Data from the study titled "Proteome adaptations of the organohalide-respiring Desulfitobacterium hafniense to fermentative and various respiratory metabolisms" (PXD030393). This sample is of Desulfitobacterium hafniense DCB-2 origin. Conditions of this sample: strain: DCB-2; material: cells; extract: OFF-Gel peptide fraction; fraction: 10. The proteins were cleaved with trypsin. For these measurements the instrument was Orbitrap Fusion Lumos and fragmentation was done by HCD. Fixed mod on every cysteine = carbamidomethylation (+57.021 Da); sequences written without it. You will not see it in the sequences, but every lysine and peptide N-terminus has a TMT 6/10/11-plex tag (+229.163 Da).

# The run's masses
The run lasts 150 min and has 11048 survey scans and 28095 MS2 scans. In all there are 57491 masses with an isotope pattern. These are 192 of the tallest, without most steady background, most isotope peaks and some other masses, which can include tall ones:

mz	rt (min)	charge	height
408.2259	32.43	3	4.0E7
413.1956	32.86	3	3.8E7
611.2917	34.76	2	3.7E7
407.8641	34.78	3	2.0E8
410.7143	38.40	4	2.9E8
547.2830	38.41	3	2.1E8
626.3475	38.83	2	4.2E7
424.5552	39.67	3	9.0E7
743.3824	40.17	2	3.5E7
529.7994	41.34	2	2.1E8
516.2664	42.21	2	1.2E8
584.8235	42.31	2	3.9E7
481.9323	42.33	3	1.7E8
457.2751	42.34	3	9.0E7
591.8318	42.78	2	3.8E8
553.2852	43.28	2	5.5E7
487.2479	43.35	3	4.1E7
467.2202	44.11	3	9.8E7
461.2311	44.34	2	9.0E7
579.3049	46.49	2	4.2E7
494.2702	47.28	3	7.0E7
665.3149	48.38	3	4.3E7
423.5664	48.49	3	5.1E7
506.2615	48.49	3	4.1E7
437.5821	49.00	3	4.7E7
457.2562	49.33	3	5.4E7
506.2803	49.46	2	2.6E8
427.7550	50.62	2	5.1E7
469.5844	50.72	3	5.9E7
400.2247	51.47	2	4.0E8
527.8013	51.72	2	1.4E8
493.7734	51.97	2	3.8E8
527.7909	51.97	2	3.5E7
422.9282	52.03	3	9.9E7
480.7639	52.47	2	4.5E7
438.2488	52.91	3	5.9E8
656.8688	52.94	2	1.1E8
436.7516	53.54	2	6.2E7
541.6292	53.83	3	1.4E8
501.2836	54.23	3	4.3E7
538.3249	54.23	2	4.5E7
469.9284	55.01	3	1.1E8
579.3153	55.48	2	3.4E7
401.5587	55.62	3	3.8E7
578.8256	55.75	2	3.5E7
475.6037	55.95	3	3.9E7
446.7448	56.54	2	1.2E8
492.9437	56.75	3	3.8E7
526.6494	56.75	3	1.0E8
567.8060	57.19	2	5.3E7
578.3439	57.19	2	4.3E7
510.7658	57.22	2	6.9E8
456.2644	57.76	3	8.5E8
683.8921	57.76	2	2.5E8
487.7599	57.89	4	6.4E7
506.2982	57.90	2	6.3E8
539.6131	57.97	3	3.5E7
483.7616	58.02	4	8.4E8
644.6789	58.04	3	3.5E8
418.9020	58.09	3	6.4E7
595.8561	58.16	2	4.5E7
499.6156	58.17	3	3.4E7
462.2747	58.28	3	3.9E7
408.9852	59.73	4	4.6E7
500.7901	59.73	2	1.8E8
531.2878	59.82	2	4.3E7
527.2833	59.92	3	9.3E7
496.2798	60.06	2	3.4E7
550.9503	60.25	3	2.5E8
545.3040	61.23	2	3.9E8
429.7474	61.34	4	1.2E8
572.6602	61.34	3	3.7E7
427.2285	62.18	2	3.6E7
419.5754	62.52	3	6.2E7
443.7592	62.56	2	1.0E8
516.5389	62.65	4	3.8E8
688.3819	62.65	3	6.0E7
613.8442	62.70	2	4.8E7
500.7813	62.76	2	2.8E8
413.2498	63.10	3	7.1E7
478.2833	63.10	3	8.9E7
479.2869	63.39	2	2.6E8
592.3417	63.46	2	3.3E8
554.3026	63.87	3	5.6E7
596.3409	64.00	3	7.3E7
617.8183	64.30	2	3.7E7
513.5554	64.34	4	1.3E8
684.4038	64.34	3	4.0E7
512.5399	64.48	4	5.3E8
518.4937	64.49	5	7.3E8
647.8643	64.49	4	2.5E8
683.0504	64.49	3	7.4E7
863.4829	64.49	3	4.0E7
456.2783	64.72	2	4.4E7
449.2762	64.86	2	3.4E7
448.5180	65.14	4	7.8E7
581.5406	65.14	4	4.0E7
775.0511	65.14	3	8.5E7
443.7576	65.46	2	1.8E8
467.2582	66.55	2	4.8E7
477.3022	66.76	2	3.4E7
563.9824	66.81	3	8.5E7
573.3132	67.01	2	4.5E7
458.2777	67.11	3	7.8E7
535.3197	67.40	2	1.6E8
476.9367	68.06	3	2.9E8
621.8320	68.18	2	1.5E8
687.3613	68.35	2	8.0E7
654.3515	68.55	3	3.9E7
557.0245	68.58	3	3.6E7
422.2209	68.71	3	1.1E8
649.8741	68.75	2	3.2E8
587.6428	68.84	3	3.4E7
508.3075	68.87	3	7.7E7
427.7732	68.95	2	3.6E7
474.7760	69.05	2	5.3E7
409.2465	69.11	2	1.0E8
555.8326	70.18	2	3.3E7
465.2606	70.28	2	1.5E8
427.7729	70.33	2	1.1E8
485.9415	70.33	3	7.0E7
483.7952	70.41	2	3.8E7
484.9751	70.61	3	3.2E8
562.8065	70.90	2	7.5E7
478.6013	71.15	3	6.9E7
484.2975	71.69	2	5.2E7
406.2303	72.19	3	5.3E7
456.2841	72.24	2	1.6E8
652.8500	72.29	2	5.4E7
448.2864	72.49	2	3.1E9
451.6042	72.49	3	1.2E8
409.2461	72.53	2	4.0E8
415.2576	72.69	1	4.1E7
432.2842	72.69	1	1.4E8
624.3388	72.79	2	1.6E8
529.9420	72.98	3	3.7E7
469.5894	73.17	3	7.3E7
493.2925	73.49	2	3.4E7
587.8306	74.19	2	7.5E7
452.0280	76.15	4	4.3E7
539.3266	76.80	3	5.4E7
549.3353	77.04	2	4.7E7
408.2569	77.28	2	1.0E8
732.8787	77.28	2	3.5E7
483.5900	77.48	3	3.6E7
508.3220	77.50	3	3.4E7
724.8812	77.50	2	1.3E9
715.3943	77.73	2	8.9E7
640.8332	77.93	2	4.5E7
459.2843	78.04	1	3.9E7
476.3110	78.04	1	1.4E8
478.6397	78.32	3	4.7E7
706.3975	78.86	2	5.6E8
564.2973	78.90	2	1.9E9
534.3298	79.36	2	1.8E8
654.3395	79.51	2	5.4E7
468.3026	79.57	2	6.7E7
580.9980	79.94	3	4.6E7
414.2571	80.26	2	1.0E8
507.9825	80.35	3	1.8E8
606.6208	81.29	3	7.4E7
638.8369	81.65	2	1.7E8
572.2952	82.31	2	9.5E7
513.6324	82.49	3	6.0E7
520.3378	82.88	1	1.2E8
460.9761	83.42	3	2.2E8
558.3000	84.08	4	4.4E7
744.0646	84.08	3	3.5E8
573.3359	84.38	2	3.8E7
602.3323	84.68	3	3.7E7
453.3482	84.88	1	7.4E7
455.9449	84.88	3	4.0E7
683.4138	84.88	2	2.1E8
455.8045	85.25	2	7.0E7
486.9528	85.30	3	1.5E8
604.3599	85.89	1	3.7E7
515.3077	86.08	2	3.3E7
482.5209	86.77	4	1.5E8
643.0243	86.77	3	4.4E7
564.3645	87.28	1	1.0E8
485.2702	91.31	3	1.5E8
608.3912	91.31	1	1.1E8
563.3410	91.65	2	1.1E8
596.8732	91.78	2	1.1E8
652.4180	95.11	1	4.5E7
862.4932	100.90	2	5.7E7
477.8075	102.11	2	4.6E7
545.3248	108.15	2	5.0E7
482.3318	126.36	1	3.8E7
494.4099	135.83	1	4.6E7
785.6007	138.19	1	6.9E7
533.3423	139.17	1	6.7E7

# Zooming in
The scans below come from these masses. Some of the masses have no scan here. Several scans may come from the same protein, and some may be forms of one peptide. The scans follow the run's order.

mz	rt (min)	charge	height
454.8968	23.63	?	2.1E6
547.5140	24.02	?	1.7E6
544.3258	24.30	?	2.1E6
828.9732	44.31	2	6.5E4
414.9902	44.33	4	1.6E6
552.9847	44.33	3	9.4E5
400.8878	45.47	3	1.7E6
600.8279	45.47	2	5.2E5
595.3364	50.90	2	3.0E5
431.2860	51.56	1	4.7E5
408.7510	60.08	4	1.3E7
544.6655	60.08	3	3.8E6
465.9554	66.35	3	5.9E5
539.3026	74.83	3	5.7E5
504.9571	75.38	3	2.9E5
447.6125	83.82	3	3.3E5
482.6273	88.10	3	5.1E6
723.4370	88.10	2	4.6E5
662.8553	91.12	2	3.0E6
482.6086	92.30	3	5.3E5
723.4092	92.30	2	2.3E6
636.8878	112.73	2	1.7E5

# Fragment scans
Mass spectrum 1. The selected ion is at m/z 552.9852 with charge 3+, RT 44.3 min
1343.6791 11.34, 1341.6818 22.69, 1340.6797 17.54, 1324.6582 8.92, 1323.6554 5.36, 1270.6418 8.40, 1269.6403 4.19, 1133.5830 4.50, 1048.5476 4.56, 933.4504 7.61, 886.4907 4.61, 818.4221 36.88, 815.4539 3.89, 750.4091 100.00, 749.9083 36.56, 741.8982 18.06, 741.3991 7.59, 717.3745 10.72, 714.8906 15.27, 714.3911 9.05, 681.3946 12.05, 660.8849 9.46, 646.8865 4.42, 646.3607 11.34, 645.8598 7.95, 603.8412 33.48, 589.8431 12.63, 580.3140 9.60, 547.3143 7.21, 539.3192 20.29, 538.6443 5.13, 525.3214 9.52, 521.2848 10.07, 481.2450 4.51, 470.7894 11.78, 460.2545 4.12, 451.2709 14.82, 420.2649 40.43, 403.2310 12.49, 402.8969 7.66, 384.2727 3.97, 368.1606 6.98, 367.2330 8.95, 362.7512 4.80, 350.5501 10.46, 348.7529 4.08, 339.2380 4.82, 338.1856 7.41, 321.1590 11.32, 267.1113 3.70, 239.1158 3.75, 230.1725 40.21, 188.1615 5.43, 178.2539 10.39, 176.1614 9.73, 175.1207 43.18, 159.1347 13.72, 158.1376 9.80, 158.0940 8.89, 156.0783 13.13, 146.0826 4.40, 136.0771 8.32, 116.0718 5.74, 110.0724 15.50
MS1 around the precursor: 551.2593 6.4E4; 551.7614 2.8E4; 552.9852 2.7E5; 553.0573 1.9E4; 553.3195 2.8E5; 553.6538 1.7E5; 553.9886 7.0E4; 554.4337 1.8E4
Fragment annotation: [(175.1207, "y(1)"), (338.1856, "y(2)"), (451.2709, "y(3)"), (580.3140, "y(4)"), (717.3745, "y(5)"), (818.4221, "y(6)"), (933.4504, "y(7)"), (645.8598, "y(8)^2"), (367.2330, "b(1)"), (362.7512, "b(2)^2"), (420.2649, "b(3)^2"), (470.7894, "b(4)^2"), (539.3192, "b(5)^2"), (603.8412, "b(6)^2"), (158.0940, "y(1)-17"), (321.1590, "y(2)-17"), (339.2380, "a(1)"), (547.3143, "prec-17^3"), (368.1606, "internal THE"), (481.2450, "internal THEI"), (110.0724, "imm H"), (136.0771, "imm Y"), (230.1725, "cleaved tag"), (646.3607, "y(8)^2+i")]
Shortlist: {"HKDTHEIYR": "firm"}
Source protein: Nitrilase/cyanide hydratase and apolipoprotein N-acyltransferase (Dhaf_0304, B8G0V2)

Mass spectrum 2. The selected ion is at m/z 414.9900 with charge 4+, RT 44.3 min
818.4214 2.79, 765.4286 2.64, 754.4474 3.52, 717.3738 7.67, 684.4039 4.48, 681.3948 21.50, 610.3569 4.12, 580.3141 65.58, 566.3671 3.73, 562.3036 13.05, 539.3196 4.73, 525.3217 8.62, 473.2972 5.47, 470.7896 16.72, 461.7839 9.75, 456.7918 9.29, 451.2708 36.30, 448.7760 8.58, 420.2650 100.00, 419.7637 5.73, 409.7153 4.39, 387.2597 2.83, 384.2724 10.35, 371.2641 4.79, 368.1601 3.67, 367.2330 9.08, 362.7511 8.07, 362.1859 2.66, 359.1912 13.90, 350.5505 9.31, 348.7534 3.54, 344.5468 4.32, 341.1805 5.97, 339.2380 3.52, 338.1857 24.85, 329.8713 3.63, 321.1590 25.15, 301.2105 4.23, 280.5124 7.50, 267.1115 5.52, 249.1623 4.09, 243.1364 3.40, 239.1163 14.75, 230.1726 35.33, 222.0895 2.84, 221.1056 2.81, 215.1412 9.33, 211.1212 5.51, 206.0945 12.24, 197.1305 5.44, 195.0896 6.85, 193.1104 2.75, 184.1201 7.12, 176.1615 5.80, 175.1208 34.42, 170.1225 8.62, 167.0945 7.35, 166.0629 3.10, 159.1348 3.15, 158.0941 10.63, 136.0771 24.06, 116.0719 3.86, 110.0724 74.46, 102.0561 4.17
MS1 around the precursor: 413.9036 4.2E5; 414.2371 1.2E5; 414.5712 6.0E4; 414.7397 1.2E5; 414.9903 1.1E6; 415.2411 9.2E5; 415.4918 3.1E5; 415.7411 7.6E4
Same neutral mass as scan 1, in a different charge state and at about the same time. The peaks in common include scan 1's b(4)^2, b(5)^2, y(1), y(2), y(3), y(4), y(5) and y(6).
Fragment annotation: [(175.1208, "y(1)"), (338.1857, "y(2)"), (451.2708, "y(3)"), (580.3141, "y(4)"), (717.3738, "y(5)"), (359.1912, "y(5)^2"), (818.4214, "y(6)"), (409.7153, "y(6)^2"), (367.2330, "b(1)"), (184.1201, "b(1)^2"), (362.7511, "b(2)^2"), (420.2650, "b(3)^2"), (280.5124, "b(3)^3"), (470.7896, "b(4)^2"), (539.3196, "b(5)^2"), (158.0941, "y(1)-17"), (321.1590, "y(2)-17"), (562.3036, "y(4)-18"), (461.7839, "b(4)-18^2"), (339.2380, "a(1)"), (211.1212, "internal TH-28"), (215.1412, "internal EI-28"), (221.1056, "internal TH-18"), (239.1163, "internal TH"), (243.1364, "internal EI"), (267.1115, "internal HE"), (368.1601, "internal THE"), (473.2972, "internal KD"), (102.0561, "imm E"), (110.0724, "imm H"), (136.0771, "imm Y"), (230.1726, "cleaved tag")]
Shortlist: {"HKDTHEIYR": "firm"}
Source protein: Nitrilase/cyanide hydratase and apolipoprotein N-acyltransferase (Dhaf_0304, B8G0V2)

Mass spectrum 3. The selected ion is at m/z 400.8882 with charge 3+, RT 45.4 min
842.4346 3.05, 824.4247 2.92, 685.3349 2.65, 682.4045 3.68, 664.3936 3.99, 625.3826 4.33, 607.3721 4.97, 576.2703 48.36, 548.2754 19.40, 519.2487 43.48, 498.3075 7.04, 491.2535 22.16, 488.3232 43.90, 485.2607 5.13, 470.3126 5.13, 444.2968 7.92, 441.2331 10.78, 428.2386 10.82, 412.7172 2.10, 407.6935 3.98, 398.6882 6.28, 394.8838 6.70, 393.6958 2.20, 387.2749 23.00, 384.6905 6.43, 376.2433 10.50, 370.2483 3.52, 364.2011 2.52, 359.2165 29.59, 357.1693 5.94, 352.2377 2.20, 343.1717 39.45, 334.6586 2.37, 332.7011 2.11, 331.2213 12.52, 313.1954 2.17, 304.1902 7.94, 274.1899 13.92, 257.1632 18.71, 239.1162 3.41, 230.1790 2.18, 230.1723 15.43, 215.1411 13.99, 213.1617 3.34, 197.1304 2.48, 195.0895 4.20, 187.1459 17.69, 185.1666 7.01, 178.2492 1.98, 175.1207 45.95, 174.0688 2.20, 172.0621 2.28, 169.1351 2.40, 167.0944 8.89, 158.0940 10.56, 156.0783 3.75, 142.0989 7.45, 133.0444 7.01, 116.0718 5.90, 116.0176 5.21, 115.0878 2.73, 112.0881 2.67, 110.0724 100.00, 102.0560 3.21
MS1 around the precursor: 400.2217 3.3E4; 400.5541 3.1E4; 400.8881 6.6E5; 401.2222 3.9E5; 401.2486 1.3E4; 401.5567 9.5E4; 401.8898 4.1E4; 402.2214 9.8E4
Fragment annotation: [(175.1207, "y(1)"), (274.1899, "y(2)"), (387.2749, "y(3)"), (488.3232, "y(4)"), (625.3826, "y(5)"), (313.1954, "y(5)^2"), (682.4045, "y(6)"), (842.4346, "y(7)"), (359.2165, "b(1)"), (519.2487, "b(2)"), (576.2703, "b(3)"), (357.1693, "b(4)^2"), (407.6935, "b(5)^2"), (158.0940, "y(1)-17"), (257.1632, "y(2)-17"), (370.2483, "y(3)-17"), (470.3126, "y(4)-18"), (607.3721, "y(5)-18"), (304.1902, "y(5)-18^2"), (664.3936, "y(6)-18"), (332.7011, "y(6)-18^2"), (824.4247, "y(7)-18"), (412.7172, "y(7)-18^2"), (398.6882, "b(5)-18^2"), (331.2213, "a(1)"), (491.2535, "a(2)"), (548.2754, "a(3)"), (394.8838, "prec-18^3"), (167.0944, "internal GH-28"), (185.1666, "internal LV-28"), (187.1459, "internal TL-28"), (195.0895, "internal GH"), (197.1304, "internal TL-18"), (213.1617, "internal LV"), (215.1411, "internal TL"), (239.1162, "internal HT"), (102.0560, "imm E"), (110.0724, "imm H"), (112.0881, "imm R-17"), (133.0444, "imm C(cam)"), (230.1723, "cleaved tag")]
Shortlist: {"ECGHTLVR": "firm"}
Source protein: Formamidopyrimidine-DNA glycosylase (mutM, B8FU83)

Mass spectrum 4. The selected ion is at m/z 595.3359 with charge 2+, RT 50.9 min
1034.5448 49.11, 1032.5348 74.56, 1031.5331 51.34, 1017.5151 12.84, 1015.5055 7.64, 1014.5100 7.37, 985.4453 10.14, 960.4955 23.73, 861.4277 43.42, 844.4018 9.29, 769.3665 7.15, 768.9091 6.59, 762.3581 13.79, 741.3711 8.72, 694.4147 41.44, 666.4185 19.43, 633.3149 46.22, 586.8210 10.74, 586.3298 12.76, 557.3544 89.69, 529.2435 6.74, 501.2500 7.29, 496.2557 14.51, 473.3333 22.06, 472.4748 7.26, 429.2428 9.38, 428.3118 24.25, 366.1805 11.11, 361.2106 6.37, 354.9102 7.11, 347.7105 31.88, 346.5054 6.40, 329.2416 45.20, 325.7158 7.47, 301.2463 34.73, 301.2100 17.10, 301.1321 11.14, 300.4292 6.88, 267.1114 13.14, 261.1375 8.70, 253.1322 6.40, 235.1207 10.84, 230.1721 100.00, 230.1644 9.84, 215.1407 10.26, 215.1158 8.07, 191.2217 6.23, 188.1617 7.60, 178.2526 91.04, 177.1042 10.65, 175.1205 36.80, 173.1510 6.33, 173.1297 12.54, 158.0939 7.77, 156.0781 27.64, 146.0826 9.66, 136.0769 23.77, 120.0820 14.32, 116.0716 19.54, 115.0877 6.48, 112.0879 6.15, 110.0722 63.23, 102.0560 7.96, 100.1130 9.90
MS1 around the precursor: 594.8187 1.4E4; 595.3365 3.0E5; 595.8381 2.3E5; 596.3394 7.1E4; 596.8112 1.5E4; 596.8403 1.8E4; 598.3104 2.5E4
Fragment annotation: [(175.1205, "y(1)"), (496.2557, "y(4)"), (633.3149, "y(5)"), (762.3581, "y(6)"), (861.4277, "y(7)"), (329.2416, "b(1)"), (428.3118, "b(2)"), (557.3544, "b(3)"), (694.4147, "b(4)"), (347.7105, "b(4)^2"), (429.2428, "b(5)^2"), (158.0939, "y(1)-17"), (215.1158, "y(2)-17"), (844.4018, "y(7)-17"), (301.2463, "a(1)"), (666.4185, "a(4)"), (586.3298, "prec-18^2"), (586.8210, "prec-17^2"), (267.1114, "internal EH"), (301.1321, "internal HY"), (366.1805, "internal VEH"), (529.2435, "internal VEHY"), (102.0560, "imm E"), (110.0722, "imm H"), (112.0879, "imm R-17"), (136.0769, "imm Y"), (230.1721, "cleaved tag")]
Shortlist: {"VVEHYTGR": "firm"}
Source protein: Transcriptional regulator domain protein (Dhaf_0105, B8FZ91)

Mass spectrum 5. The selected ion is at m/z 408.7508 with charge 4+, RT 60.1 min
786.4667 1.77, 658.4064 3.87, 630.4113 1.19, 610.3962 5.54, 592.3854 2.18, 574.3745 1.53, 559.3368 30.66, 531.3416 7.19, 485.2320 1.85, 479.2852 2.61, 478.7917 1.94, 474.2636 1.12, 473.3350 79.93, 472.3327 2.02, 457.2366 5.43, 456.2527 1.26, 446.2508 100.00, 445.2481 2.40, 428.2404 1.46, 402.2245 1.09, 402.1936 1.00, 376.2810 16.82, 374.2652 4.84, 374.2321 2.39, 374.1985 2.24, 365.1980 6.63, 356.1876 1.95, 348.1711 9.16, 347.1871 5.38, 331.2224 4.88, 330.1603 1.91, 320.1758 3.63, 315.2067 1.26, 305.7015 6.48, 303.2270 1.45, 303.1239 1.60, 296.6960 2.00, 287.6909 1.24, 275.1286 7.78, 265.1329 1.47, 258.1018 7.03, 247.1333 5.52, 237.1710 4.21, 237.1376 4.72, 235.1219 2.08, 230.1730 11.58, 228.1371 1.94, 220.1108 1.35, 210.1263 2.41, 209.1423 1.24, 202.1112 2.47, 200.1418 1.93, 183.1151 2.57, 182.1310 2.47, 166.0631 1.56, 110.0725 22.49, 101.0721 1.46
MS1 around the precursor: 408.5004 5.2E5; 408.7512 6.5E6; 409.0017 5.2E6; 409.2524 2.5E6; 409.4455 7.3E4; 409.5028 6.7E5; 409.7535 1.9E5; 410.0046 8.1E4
Fragment annotation: [(376.2810, "y(1)"), (473.3350, "y(2)"), (237.1710, "y(2)^2"), (610.3962, "y(3)"), (305.7015, "y(3)^2"), (374.2321, "y(4)^2"), (331.2224, "b(1)"), (446.2508, "b(2)"), (559.3368, "b(3)"), (658.4064, "b(4)"), (786.4667, "b(5)"), (592.3854, "y(3)-18"), (479.2852, "y(6)-17^2"), (428.2404, "b(2)-18"), (303.2270, "a(1)"), (531.3416, "a(3)"), (630.4113, "a(4)"), (200.1418, "internal VQ-28"), (209.1423, "internal VH-28"), (228.1371, "internal VQ"), (235.1219, "internal HP"), (237.1376, "internal VH"), (247.1333, "internal HH-28"), (275.1286, "internal HH"), (365.1980, "internal QVH"), (374.1985, "internal VHH"), (456.2527, "internal DLVQ"), (101.0721, "imm Q"), (110.0725, "imm H"), (230.1730, "cleaved tag")]
Shortlist: {"TDLVQVHHPK": "firm"}
Source protein: ABC transporter related (Dhaf_3252, B8G1L8)

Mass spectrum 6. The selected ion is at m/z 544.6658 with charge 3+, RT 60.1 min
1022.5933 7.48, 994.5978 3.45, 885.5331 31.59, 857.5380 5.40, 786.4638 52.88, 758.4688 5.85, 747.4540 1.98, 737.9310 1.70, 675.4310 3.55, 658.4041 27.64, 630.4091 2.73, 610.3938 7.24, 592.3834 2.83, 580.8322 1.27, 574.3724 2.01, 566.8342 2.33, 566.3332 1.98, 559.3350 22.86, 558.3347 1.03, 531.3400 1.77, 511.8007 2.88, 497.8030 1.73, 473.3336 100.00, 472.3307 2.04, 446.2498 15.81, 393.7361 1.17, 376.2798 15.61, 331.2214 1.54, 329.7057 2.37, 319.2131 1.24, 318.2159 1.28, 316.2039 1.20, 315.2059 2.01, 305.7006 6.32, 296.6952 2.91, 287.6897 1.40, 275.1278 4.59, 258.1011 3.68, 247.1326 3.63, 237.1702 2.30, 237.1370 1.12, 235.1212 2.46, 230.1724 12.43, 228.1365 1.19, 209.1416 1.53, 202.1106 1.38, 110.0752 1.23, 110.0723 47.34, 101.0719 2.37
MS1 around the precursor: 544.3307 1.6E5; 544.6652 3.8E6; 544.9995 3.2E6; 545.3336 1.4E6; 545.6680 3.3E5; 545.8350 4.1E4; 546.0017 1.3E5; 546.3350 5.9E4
The same neutral mass as scan 5, in a different charge state and at about the same time. Recurring here: scan 5's b(3), b(4), b(5), y(1), y(2), y(2)^2, y(3) and y(3)^2.
Fragment annotation: [(376.2798, "y(1)"), (473.3336, "y(2)"), (237.1702, "y(2)^2"), (610.3938, "y(3)"), (305.7006, "y(3)^2"), (747.4540, "y(4)"), (331.2214, "b(1)"), (446.2498, "b(2)"), (559.3350, "b(3)"), (658.4041, "b(4)"), (786.4638, "b(5)"), (885.5331, "b(6)"), (1022.5933, "b(7)"), (511.8007, "b(7)^2"), (592.3834, "y(3)-18"), (531.3400, "a(3)"), (630.4091, "a(4)"), (758.4688, "a(5)"), (857.5380, "a(6)"), (994.5978, "a(7)"), (209.1416, "internal VH-28"), (228.1365, "internal VQ"), (235.1212, "internal HP"), (237.1370, "internal VH"), (247.1326, "internal HH-28"), (275.1278, "internal HH"), (101.0719, "imm Q"), (110.0723, "imm H"), (230.1724, "cleaved tag")]
Shortlist: {"TDLVQVHHPK": "firm"}
Source protein: ABC transporter related (Dhaf_3252, B8G1L8)

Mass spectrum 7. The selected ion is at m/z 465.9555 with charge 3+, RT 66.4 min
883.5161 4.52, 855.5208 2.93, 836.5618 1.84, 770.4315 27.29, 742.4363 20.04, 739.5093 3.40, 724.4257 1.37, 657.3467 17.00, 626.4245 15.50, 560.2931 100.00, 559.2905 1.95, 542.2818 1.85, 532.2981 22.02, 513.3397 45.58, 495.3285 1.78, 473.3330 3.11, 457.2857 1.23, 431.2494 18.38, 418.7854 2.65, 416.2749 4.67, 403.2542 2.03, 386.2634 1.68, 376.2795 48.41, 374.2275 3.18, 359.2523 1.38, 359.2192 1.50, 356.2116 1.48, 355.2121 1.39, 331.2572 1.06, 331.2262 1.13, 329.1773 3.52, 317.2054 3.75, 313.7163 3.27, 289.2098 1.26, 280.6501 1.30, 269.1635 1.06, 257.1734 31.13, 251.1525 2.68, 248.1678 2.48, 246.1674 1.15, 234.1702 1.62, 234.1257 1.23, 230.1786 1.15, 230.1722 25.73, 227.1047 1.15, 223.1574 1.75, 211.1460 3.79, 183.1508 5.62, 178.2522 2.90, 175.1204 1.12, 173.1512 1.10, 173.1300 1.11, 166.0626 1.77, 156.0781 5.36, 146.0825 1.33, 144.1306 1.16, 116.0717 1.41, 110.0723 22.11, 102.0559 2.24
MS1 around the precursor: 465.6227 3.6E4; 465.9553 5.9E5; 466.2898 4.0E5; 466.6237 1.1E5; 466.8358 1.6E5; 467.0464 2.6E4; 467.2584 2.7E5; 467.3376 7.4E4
Fragment annotation: [(376.2795, "y(1)"), (513.3397, "y(2)"), (257.1734, "y(2)^2"), (626.4245, "y(3)"), (313.7163, "y(3)^2"), (739.5093, "y(4)"), (836.5618, "y(5)"), (418.7854, "y(5)^2"), (317.2054, "b(1)"), (374.2275, "b(2)"), (431.2494, "b(3)"), (560.2931, "b(4)"), (657.3467, "b(5)"), (770.4315, "b(6)"), (883.5161, "b(7)"), (359.2523, "y(1)-17"), (495.3285, "y(2)-18"), (542.2818, "b(4)-18"), (289.2098, "a(1)"), (403.2542, "a(3)"), (532.2981, "a(4)"), (742.4363, "a(6)"), (855.5208, "a(7)"), (183.1508, "internal PL-28"), (211.1460, "internal PL"), (223.1574, "internal LH-28"), (227.1047, "internal EP"), (251.1525, "internal LH"), (102.0559, "imm E"), (110.0723, "imm H"), (230.1722, "cleaved tag")]
Shortlist: {"SGGEPLLHK": "firm"}
Source protein: ABC transporter related (Dhaf_4465, B8FVR6)

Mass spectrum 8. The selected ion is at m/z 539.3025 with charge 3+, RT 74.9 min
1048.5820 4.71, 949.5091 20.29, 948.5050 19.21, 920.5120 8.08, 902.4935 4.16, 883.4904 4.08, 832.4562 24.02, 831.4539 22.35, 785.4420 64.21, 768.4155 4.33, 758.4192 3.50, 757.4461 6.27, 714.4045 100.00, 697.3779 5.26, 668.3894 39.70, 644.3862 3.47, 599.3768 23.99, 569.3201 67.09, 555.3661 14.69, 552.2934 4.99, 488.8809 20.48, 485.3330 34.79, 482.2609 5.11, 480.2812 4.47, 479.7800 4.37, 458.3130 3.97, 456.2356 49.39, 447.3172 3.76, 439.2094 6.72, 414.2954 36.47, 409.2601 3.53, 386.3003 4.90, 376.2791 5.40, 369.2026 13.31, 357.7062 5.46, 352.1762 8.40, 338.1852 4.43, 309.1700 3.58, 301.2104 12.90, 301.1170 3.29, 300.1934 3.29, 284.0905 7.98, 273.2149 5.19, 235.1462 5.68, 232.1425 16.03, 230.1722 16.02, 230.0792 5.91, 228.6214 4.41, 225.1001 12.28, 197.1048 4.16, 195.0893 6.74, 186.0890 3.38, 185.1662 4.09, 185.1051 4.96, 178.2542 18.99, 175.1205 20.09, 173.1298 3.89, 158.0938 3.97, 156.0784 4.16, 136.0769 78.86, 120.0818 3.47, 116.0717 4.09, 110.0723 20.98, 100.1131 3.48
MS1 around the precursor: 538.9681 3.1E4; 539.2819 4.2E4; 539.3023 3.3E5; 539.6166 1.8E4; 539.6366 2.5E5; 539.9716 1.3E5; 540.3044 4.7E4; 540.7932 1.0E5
Fragment annotation: [(175.1205, "y(1)"), (232.1425, "y(2)"), (369.2026, "y(3)"), (185.1051, "y(3)^2"), (456.2356, "y(4)"), (228.6214, "y(4)^2"), (569.3201, "y(5)"), (668.3894, "y(6)"), (831.4539, "y(7)"), (902.4935, "y(8)"), (301.2104, "b(1)"), (414.2954, "b(2)"), (485.3330, "b(3)"), (599.3768, "b(4)"), (714.4045, "b(5)"), (785.4420, "b(6)"), (948.5050, "b(7)"), (158.0938, "y(1)-17"), (352.1762, "y(3)-17"), (439.2094, "y(4)-17"), (552.2934, "y(5)-17"), (697.3779, "b(5)-17"), (768.4155, "b(6)-17"), (273.2149, "a(1)"), (386.3003, "a(2)"), (757.4461, "a(6)"), (920.5120, "a(7)"), (186.0890, "internal AN"), (195.0893, "internal HG"), (197.1048, "internal SH-28"), (225.1001, "internal SH"), (230.0792, "internal ND"), (300.1934, "internal VLS"), (301.1170, "internal AND"), (338.1852, "internal LSH"), (110.0723, "imm H"), (136.0769, "imm Y"), (230.1722, "cleaved tag"), (832.4562, "y(7)+i"), (949.5091, "b(7)+i")]
Shortlist: {"ALANDAYVLSHGR": "firm"}
Source protein: ABC transporter related (Dhaf_4465, B8FVR6)

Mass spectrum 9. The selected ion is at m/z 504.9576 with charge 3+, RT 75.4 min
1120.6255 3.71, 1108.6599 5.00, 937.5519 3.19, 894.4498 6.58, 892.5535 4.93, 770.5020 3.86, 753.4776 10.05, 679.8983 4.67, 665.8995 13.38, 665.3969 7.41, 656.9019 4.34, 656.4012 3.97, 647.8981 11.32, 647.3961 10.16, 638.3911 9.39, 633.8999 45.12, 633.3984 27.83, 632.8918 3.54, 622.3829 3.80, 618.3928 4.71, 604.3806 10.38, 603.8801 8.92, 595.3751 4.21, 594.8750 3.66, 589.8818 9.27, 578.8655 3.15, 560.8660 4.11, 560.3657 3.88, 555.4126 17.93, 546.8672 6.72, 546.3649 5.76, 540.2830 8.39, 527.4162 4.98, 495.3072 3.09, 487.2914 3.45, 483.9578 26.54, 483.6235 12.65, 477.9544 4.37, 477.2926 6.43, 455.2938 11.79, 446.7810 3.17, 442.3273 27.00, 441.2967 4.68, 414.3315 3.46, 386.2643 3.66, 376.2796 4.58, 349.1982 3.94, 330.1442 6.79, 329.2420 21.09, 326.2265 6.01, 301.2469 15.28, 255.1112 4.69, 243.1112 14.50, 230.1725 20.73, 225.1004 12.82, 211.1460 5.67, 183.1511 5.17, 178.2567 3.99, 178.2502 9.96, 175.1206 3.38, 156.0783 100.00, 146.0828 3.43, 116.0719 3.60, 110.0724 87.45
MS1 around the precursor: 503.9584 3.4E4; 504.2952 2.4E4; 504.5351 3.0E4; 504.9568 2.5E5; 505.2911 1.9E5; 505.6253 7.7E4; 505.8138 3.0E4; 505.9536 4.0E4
Fragment annotation: [(156.0783, "y(1)"), (243.1112, "y(2)"), (330.1442, "y(3)"), (540.2830, "y(5)"), (329.2420, "b(1)"), (442.3273, "b(2)"), (555.4126, "b(3)"), (487.2914, "b(6)^2"), (225.1004, "y(2)-18"), (894.4498, "y(8)-64"), (1120.6255, "y(10)-64"), (753.4776, "b(5)-64"), (301.2469, "a(1)"), (414.3315, "a(2)"), (527.4162, "a(3)"), (483.6235, "prec-64^3"), (183.1511, "internal PL-28"), (211.1460, "internal PL"), (110.0724, "imm H"), (230.1725, "cleaved tag")]
Shortlist: {"VLLM(ox)DRPLSSH": "firm"}
Source protein: ABC transporter related (Dhaf_3252, B8G1L8)

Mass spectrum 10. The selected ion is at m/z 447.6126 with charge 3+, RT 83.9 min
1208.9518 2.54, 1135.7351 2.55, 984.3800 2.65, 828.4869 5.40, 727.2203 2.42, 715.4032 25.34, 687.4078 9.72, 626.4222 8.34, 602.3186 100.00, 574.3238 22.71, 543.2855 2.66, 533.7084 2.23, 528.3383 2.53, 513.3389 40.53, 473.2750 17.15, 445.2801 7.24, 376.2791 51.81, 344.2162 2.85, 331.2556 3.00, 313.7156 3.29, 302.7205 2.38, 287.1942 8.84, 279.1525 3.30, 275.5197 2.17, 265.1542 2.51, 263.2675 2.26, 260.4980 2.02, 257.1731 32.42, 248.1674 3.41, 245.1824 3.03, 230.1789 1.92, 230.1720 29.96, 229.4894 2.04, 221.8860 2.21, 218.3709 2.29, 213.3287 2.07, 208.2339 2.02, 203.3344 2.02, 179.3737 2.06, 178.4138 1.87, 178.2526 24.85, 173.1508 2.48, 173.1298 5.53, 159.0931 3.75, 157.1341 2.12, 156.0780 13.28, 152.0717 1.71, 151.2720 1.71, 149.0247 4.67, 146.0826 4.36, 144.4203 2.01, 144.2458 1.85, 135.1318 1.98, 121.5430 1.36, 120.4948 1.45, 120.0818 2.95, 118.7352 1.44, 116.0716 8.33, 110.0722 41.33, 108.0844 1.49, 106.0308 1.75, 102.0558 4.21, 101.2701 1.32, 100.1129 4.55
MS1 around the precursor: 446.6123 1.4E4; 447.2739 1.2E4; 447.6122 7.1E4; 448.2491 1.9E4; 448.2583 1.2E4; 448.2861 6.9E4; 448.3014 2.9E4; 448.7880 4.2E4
Fragment annotation: [(376.2791, "y(1)"), (513.3389, "y(2)"), (257.1731, "y(2)^2"), (626.4222, "y(3)"), (313.7156, "y(3)^2"), (287.1942, "b(1)"), (473.2750, "b(2)"), (602.3186, "b(3)"), (715.4032, "b(4)"), (828.4869, "b(5)"), (445.2801, "a(2)"), (574.3238, "a(3)"), (687.4078, "a(4)"), (102.0558, "imm E"), (110.0722, "imm H"), (159.0931, "imm W"), (230.1720, "cleaved tag")]
Shortlist: {"GWEILHK": "firm"}
Source protein: Transcriptional regulator domain protein (Dhaf_0105, B8FZ91)

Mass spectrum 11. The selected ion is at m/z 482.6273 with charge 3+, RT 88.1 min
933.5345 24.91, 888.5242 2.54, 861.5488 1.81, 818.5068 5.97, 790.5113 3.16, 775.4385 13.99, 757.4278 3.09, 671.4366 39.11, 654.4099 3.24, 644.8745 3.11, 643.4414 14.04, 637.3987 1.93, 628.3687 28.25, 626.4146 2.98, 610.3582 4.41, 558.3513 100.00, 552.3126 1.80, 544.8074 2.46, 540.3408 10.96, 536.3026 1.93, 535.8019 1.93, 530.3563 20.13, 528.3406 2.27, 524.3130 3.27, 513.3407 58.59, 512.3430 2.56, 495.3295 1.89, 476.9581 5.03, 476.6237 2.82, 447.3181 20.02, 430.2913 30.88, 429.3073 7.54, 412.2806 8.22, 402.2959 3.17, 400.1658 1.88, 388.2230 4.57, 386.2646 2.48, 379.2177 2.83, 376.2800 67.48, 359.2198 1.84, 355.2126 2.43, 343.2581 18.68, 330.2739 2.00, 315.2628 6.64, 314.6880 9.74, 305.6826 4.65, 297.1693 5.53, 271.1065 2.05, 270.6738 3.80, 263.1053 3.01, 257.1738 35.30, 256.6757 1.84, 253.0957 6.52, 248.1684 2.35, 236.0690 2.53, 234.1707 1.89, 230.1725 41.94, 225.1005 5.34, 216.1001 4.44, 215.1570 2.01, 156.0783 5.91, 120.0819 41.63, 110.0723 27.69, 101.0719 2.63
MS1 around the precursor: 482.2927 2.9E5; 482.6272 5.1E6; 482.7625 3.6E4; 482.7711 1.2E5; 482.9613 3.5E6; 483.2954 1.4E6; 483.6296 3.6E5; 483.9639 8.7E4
Fragment annotation: [(376.2800, "y(1)"), (513.3407, "y(2)"), (257.1738, "y(2)^2"), (628.3687, "y(3)"), (314.6880, "y(3)^2"), (775.4385, "y(4)"), (388.2230, "y(4)^2"), (888.5242, "y(5)"), (552.3126, "y(7)^2"), (343.2581, "b(1)"), (430.2913, "b(2)"), (558.3513, "b(3)"), (671.4366, "b(4)"), (818.5068, "b(5)"), (933.5345, "b(6)"), (535.8019, "b(7)^2"), (495.3295, "y(2)-18"), (610.3582, "y(3)-18"), (305.6826, "y(3)-18^2"), (757.4278, "y(4)-18"), (379.2177, "y(4)-18^2"), (412.2806, "b(2)-18"), (540.3408, "b(3)-18"), (654.4099, "b(4)-17"), (315.2628, "a(1)"), (402.2959, "a(2)"), (530.3563, "a(3)"), (643.4414, "a(4)"), (790.5113, "a(5)"), (476.6237, "prec-18^3"), (216.1001, "internal SQ"), (225.1005, "internal DH-28"), (253.0957, "internal DH"), (263.1053, "internal FD"), (400.1658, "internal FDH"), (101.0719, "imm Q"), (110.0723, "imm H"), (120.0819, "imm F"), (230.1725, "cleaved tag"), (536.3026, "b(7)^2+i")]
Shortlist: {"LSQLFDHK": "firm"}
Source protein: ABC transporter related (Dhaf_4465, B8FVR6)

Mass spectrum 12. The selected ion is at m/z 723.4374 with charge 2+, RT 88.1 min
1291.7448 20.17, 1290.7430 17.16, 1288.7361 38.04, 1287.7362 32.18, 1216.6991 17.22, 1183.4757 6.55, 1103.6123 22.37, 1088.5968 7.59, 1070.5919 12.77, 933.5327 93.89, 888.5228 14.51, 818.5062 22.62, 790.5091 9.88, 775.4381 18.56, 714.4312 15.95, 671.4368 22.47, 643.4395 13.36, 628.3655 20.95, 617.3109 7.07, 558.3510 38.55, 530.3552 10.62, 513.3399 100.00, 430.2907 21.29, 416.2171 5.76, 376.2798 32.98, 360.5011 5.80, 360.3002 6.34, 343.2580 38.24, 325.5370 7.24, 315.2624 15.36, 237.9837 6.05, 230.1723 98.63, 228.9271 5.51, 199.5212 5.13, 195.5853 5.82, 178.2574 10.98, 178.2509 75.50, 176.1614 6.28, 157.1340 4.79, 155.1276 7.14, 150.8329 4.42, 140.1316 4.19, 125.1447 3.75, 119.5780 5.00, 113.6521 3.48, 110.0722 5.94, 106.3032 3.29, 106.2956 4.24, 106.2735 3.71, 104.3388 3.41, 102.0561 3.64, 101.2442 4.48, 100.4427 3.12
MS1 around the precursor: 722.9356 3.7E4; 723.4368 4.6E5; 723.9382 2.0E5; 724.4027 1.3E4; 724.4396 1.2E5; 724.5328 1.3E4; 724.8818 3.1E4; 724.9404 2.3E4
The same neutral mass as scan 11, at another charge and at about the same time. The peaks in common include that scan's b(4), b(5), b(6), y(1), y(2), y(3), y(4) and y(5).
Fragment annotation: [(376.2798, "y(1)"), (513.3399, "y(2)"), (628.3655, "y(3)"), (775.4381, "y(4)"), (888.5228, "y(5)"), (1103.6123, "y(7)"), (343.2580, "b(1)"), (430.2907, "b(2)"), (558.3510, "b(3)"), (671.4368, "b(4)"), (818.5062, "b(5)"), (933.5327, "b(6)"), (1070.5919, "b(7)"), (315.2624, "a(1)"), (530.3552, "a(3)"), (643.4395, "a(4)"), (790.5091, "a(5)"), (714.4312, "prec-18^2"), (110.0722, "imm H"), (230.1723, "cleaved tag")]
Shortlist: {"LSQLFDHK": "firm"}
Source protein: ABC transporter related (Dhaf_4465, B8FVR6)

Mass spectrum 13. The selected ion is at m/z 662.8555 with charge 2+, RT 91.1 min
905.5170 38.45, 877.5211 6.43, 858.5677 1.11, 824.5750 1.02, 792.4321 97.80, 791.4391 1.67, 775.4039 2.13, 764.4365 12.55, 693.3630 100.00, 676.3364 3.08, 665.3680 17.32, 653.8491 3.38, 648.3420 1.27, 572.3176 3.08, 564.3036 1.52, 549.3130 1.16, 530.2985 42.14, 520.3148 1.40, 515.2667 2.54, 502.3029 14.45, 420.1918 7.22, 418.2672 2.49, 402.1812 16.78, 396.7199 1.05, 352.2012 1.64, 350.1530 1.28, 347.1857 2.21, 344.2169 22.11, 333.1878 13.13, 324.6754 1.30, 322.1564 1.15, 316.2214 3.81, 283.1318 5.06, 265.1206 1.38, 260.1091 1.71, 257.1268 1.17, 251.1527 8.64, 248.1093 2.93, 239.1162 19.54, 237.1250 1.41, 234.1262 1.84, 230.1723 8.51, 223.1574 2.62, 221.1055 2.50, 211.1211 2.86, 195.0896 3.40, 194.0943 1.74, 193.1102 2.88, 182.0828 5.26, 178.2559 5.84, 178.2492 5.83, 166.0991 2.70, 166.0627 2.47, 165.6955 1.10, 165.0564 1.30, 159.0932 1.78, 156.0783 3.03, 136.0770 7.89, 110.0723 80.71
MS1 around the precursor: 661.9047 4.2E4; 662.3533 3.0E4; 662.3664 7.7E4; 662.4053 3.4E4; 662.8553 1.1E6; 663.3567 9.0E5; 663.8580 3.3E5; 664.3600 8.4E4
Fragment annotation: [(182.0828, "y(1)"), (283.1318, "y(2)"), (420.1918, "y(3)"), (344.2169, "b(1)"), (530.2985, "b(2)"), (693.3630, "b(3)"), (792.4321, "b(4)"), (905.5170, "b(5)"), (572.3176, "b(7)^2"), (265.1206, "y(2)-18"), (402.1812, "y(3)-18"), (515.2667, "y(4)-18"), (676.3364, "b(3)-17"), (775.4039, "b(4)-17"), (316.2214, "a(1)"), (502.3029, "a(2)"), (665.3680, "a(3)"), (764.4365, "a(4)"), (877.5211, "a(5)"), (653.8491, "prec-18^2"), (211.1211, "internal HT-28"), (221.1055, "internal HT-18"), (223.1574, "internal IH-28"), (239.1162, "internal HT"), (251.1527, "internal IH"), (322.1564, "internal WY-28"), (350.1530, "internal WY"), (352.2012, "internal IHT"), (110.0723, "imm H"), (136.0770, "imm Y"), (159.0932, "imm W"), (230.1723, "cleaved tag")]
Shortlist: {"NWYVIHTY": "firm"}
Source protein: Transcription termination/antitermination protein NusG (nusG, B8G1U9)

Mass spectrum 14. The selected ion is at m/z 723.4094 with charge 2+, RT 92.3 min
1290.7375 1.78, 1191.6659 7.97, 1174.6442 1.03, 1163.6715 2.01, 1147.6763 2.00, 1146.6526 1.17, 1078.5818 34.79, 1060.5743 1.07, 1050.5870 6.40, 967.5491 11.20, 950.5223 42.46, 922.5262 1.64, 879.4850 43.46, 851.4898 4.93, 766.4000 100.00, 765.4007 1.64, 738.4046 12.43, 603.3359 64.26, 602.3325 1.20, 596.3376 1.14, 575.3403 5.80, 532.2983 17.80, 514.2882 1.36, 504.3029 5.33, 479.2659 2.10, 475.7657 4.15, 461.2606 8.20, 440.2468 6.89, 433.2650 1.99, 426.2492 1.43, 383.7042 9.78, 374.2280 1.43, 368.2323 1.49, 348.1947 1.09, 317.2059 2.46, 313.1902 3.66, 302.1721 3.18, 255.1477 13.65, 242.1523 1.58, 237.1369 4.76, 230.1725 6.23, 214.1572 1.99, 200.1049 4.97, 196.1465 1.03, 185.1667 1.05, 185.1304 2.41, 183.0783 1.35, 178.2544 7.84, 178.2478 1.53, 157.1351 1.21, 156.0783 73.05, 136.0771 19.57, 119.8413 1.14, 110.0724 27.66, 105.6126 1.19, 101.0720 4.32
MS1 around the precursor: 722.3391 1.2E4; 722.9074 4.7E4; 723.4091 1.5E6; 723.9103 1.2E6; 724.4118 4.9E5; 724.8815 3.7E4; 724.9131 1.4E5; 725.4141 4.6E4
Fragment annotation: [(156.0783, "y(1)"), (255.1477, "y(2)"), (368.2323, "y(3)"), (317.2059, "b(1)"), (374.2280, "b(2)"), (461.2606, "b(3)"), (532.2983, "b(4)"), (603.3359, "b(5)"), (766.4000, "b(6)"), (879.4850, "b(7)"), (950.5223, "b(8)"), (1078.5818, "b(9)"), (1191.6659, "b(10)"), (1290.7375, "b(11)"), (237.1369, "y(2)-18"), (479.2659, "y(4)-17"), (514.2882, "b(4)-18"), (1060.5743, "b(9)-18"), (1174.6442, "b(10)-17"), (433.2650, "a(3)"), (504.3029, "a(4)"), (575.3403, "a(5)"), (738.4046, "a(6)"), (851.4898, "a(7)"), (922.5262, "a(8)"), (1050.5870, "a(9)"), (1163.6715, "a(10)"), (157.1351, "internal LA-28"), (185.1304, "internal LA"), (200.1049, "internal AQ"), (214.1572, "internal QL-28"), (242.1523, "internal QL"), (313.1902, "internal LAQ"), (348.1947, "internal AYL"), (101.0720, "imm Q"), (110.0724, "imm H"), (136.0771, "imm Y"), (230.1725, "cleaved tag")]
Shortlist: {"SGSAAYLAQLVH": "firm"}
Source protein: Mg chelatase, subunit ChlI (Dhaf_3733, B8FRI9)

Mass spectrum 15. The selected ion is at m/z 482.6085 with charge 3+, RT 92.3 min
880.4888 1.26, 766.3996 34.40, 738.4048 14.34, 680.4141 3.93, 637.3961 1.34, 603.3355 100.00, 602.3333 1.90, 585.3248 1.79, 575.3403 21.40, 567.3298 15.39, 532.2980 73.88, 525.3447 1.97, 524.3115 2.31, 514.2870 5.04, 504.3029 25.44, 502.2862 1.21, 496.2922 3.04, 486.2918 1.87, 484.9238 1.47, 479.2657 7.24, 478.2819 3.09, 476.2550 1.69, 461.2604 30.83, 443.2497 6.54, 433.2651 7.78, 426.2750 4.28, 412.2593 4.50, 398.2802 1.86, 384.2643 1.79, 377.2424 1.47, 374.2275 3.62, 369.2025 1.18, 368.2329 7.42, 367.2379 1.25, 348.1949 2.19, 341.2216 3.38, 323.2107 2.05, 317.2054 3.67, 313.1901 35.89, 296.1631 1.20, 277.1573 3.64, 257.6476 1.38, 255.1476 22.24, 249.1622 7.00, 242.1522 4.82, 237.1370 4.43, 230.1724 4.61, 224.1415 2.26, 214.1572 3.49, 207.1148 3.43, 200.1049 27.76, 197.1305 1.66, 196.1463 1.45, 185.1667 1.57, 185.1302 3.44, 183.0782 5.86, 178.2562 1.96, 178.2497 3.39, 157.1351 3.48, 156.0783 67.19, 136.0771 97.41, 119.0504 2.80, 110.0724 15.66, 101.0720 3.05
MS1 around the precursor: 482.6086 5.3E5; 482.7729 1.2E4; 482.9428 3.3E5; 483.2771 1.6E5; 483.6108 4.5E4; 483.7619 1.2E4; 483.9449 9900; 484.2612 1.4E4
The same neutral mass as scan 14, in a different charge state and at about the same time. Recurring here: scan 14's b(2), b(3), b(4), b(5), b(6), y(1), y(2) and y(3).
Fragment annotation: [(156.0783, "y(1)"), (255.1476, "y(2)"), (368.2329, "y(3)"), (496.2922, "y(4)"), (567.3298, "y(5)"), (680.4141, "y(6)"), (317.2054, "b(1)"), (374.2275, "b(2)"), (461.2604, "b(3)"), (532.2980, "b(4)"), (603.3355, "b(5)"), (766.3996, "b(6)"), (237.1370, "y(2)-18"), (478.2819, "y(4)-18"), (479.2657, "y(4)-17"), (443.2497, "b(3)-18"), (514.2870, "b(4)-18"), (585.3248, "b(5)-18"), (433.2651, "a(3)"), (504.3029, "a(4)"), (575.3403, "a(5)"), (738.4048, "a(6)"), (157.1351, "internal LA-28"), (185.1302, "internal LA"), (200.1049, "internal AQ"), (214.1572, "internal QL-28"), (242.1522, "internal QL"), (249.1622, "internal YL-28"), (277.1573, "internal YL"), (313.1901, "internal LAQ"), (341.2216, "internal QLV"), (348.1949, "internal AYL"), (412.2593, "internal AQLV"), (426.2750, "internal LAQL"), (476.2550, "internal YLAQ"), (101.0720, "imm Q"), (110.0724, "imm H"), (136.0771, "imm Y"), (230.1724, "cleaved tag")]
Shortlist: {"SGSAAYLAQLVH": "firm"}
Source protein: Mg chelatase, subunit ChlI (Dhaf_3733, B8FRI9)

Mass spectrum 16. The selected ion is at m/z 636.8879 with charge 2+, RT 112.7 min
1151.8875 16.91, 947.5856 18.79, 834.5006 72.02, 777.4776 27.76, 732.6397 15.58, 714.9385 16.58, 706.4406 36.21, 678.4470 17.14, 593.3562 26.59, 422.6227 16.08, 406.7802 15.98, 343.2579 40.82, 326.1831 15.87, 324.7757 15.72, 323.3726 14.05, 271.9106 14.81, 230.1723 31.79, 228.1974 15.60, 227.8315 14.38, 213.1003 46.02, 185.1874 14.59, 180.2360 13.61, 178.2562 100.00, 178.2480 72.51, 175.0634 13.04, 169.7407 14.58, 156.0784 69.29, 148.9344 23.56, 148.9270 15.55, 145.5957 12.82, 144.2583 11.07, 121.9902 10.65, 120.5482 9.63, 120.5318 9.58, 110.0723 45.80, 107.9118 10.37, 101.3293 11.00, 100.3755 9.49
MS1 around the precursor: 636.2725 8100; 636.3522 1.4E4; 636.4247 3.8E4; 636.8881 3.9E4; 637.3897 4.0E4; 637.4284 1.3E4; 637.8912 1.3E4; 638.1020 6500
Fragment annotation: [(156.0784, "y(1)"), (213.1003, "y(2)"), (326.1831, "y(3)"), (343.2579, "b(1)"), (593.3562, "b(3)"), (706.4406, "b(4)"), (777.4776, "b(5)"), (834.5006, "b(6)"), (947.5856, "b(7)"), (678.4470, "a(4)"), (110.0723, "imm H"), (230.1723, "cleaved tag")]
Shortlist: {"IYSIAGLLGH": "firm"}
Source protein: Mg chelatase, subunit ChlI (Dhaf_3733, B8FRI9)

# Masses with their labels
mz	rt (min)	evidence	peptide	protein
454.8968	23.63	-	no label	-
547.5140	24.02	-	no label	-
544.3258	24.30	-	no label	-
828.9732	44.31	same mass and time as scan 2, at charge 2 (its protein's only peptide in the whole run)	HKDTHEIYR	Nitrilase/cyanide hydratase and apolipoprotein N-acyltransferase (B8G0V2) (rests on one peptide)
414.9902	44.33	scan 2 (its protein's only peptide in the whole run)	HKDTHEIYR	Nitrilase/cyanide hydratase and apolipoprotein N-acyltransferase (B8G0V2) (rests on one peptide)
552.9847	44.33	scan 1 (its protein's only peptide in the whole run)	HKDTHEIYR	Nitrilase/cyanide hydratase and apolipoprotein N-acyltransferase (B8G0V2) (rests on one peptide)
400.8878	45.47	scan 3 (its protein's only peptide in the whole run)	ECGHTLVR	mutM (rests on one peptide)
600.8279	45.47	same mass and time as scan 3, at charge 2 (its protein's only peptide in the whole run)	ECGHTLVR	mutM (rests on one peptide)
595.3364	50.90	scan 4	VVEHYTGR	Transcriptional regulator domain protein (B8FZ91)
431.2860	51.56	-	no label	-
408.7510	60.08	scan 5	TDLVQVHHPK	ABC transporter related (B8G1L8)
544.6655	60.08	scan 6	TDLVQVHHPK	ABC transporter related (B8G1L8)
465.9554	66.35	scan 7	SGGEPLLHK	ABC transporter related (B8FVR6)
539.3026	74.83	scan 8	ALANDAYVLSHGR	ABC transporter related (B8FVR6)
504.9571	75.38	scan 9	VLLM(ox)DRPLSSH	ABC transporter related (B8G1L8)
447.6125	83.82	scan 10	GWEILHK	Transcriptional regulator domain protein (B8FZ91)
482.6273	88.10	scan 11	LSQLFDHK	ABC transporter related (B8FVR6)
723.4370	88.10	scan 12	LSQLFDHK	ABC transporter related (B8FVR6)
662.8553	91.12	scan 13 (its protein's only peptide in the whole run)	NWYVIHTY	nusG (rests on one peptide)
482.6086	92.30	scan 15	SGSAAYLAQLVH	Mg chelatase, subunit ChlI (B8FRI9)
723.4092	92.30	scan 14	SGSAAYLAQLVH	Mg chelatase, subunit ChlI (B8FRI9)
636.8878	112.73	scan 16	IYSIAGLLGH	Mg chelatase, subunit ChlI (B8FRI9)

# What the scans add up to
- Scans 4 and 10: 2 peptides of Transcriptional regulator domain protein (Dhaf_0105, B8FZ91). These scans cover residues 314-320 and 909-916 of its 969 residues.
- Scans 5, 6 and 9: 2 peptides of ABC transporter related (Dhaf_3252, B8G1L8). These scans cover residues 60-70 and 239-248 of its 259 residues.
- Scans 7, 8, 11 and 12: 3 peptides of ABC transporter related (Dhaf_4465, B8FVR6). These scans cover residues 424-431, 438-446 and 550-562 of its 649 residues.
- Scans 14, 15 and 16: 2 peptides of Mg chelatase, subunit ChlI (Dhaf_3733, B8FRI9). These scans cover residues 154-165 and 251-260 of its 507 residues.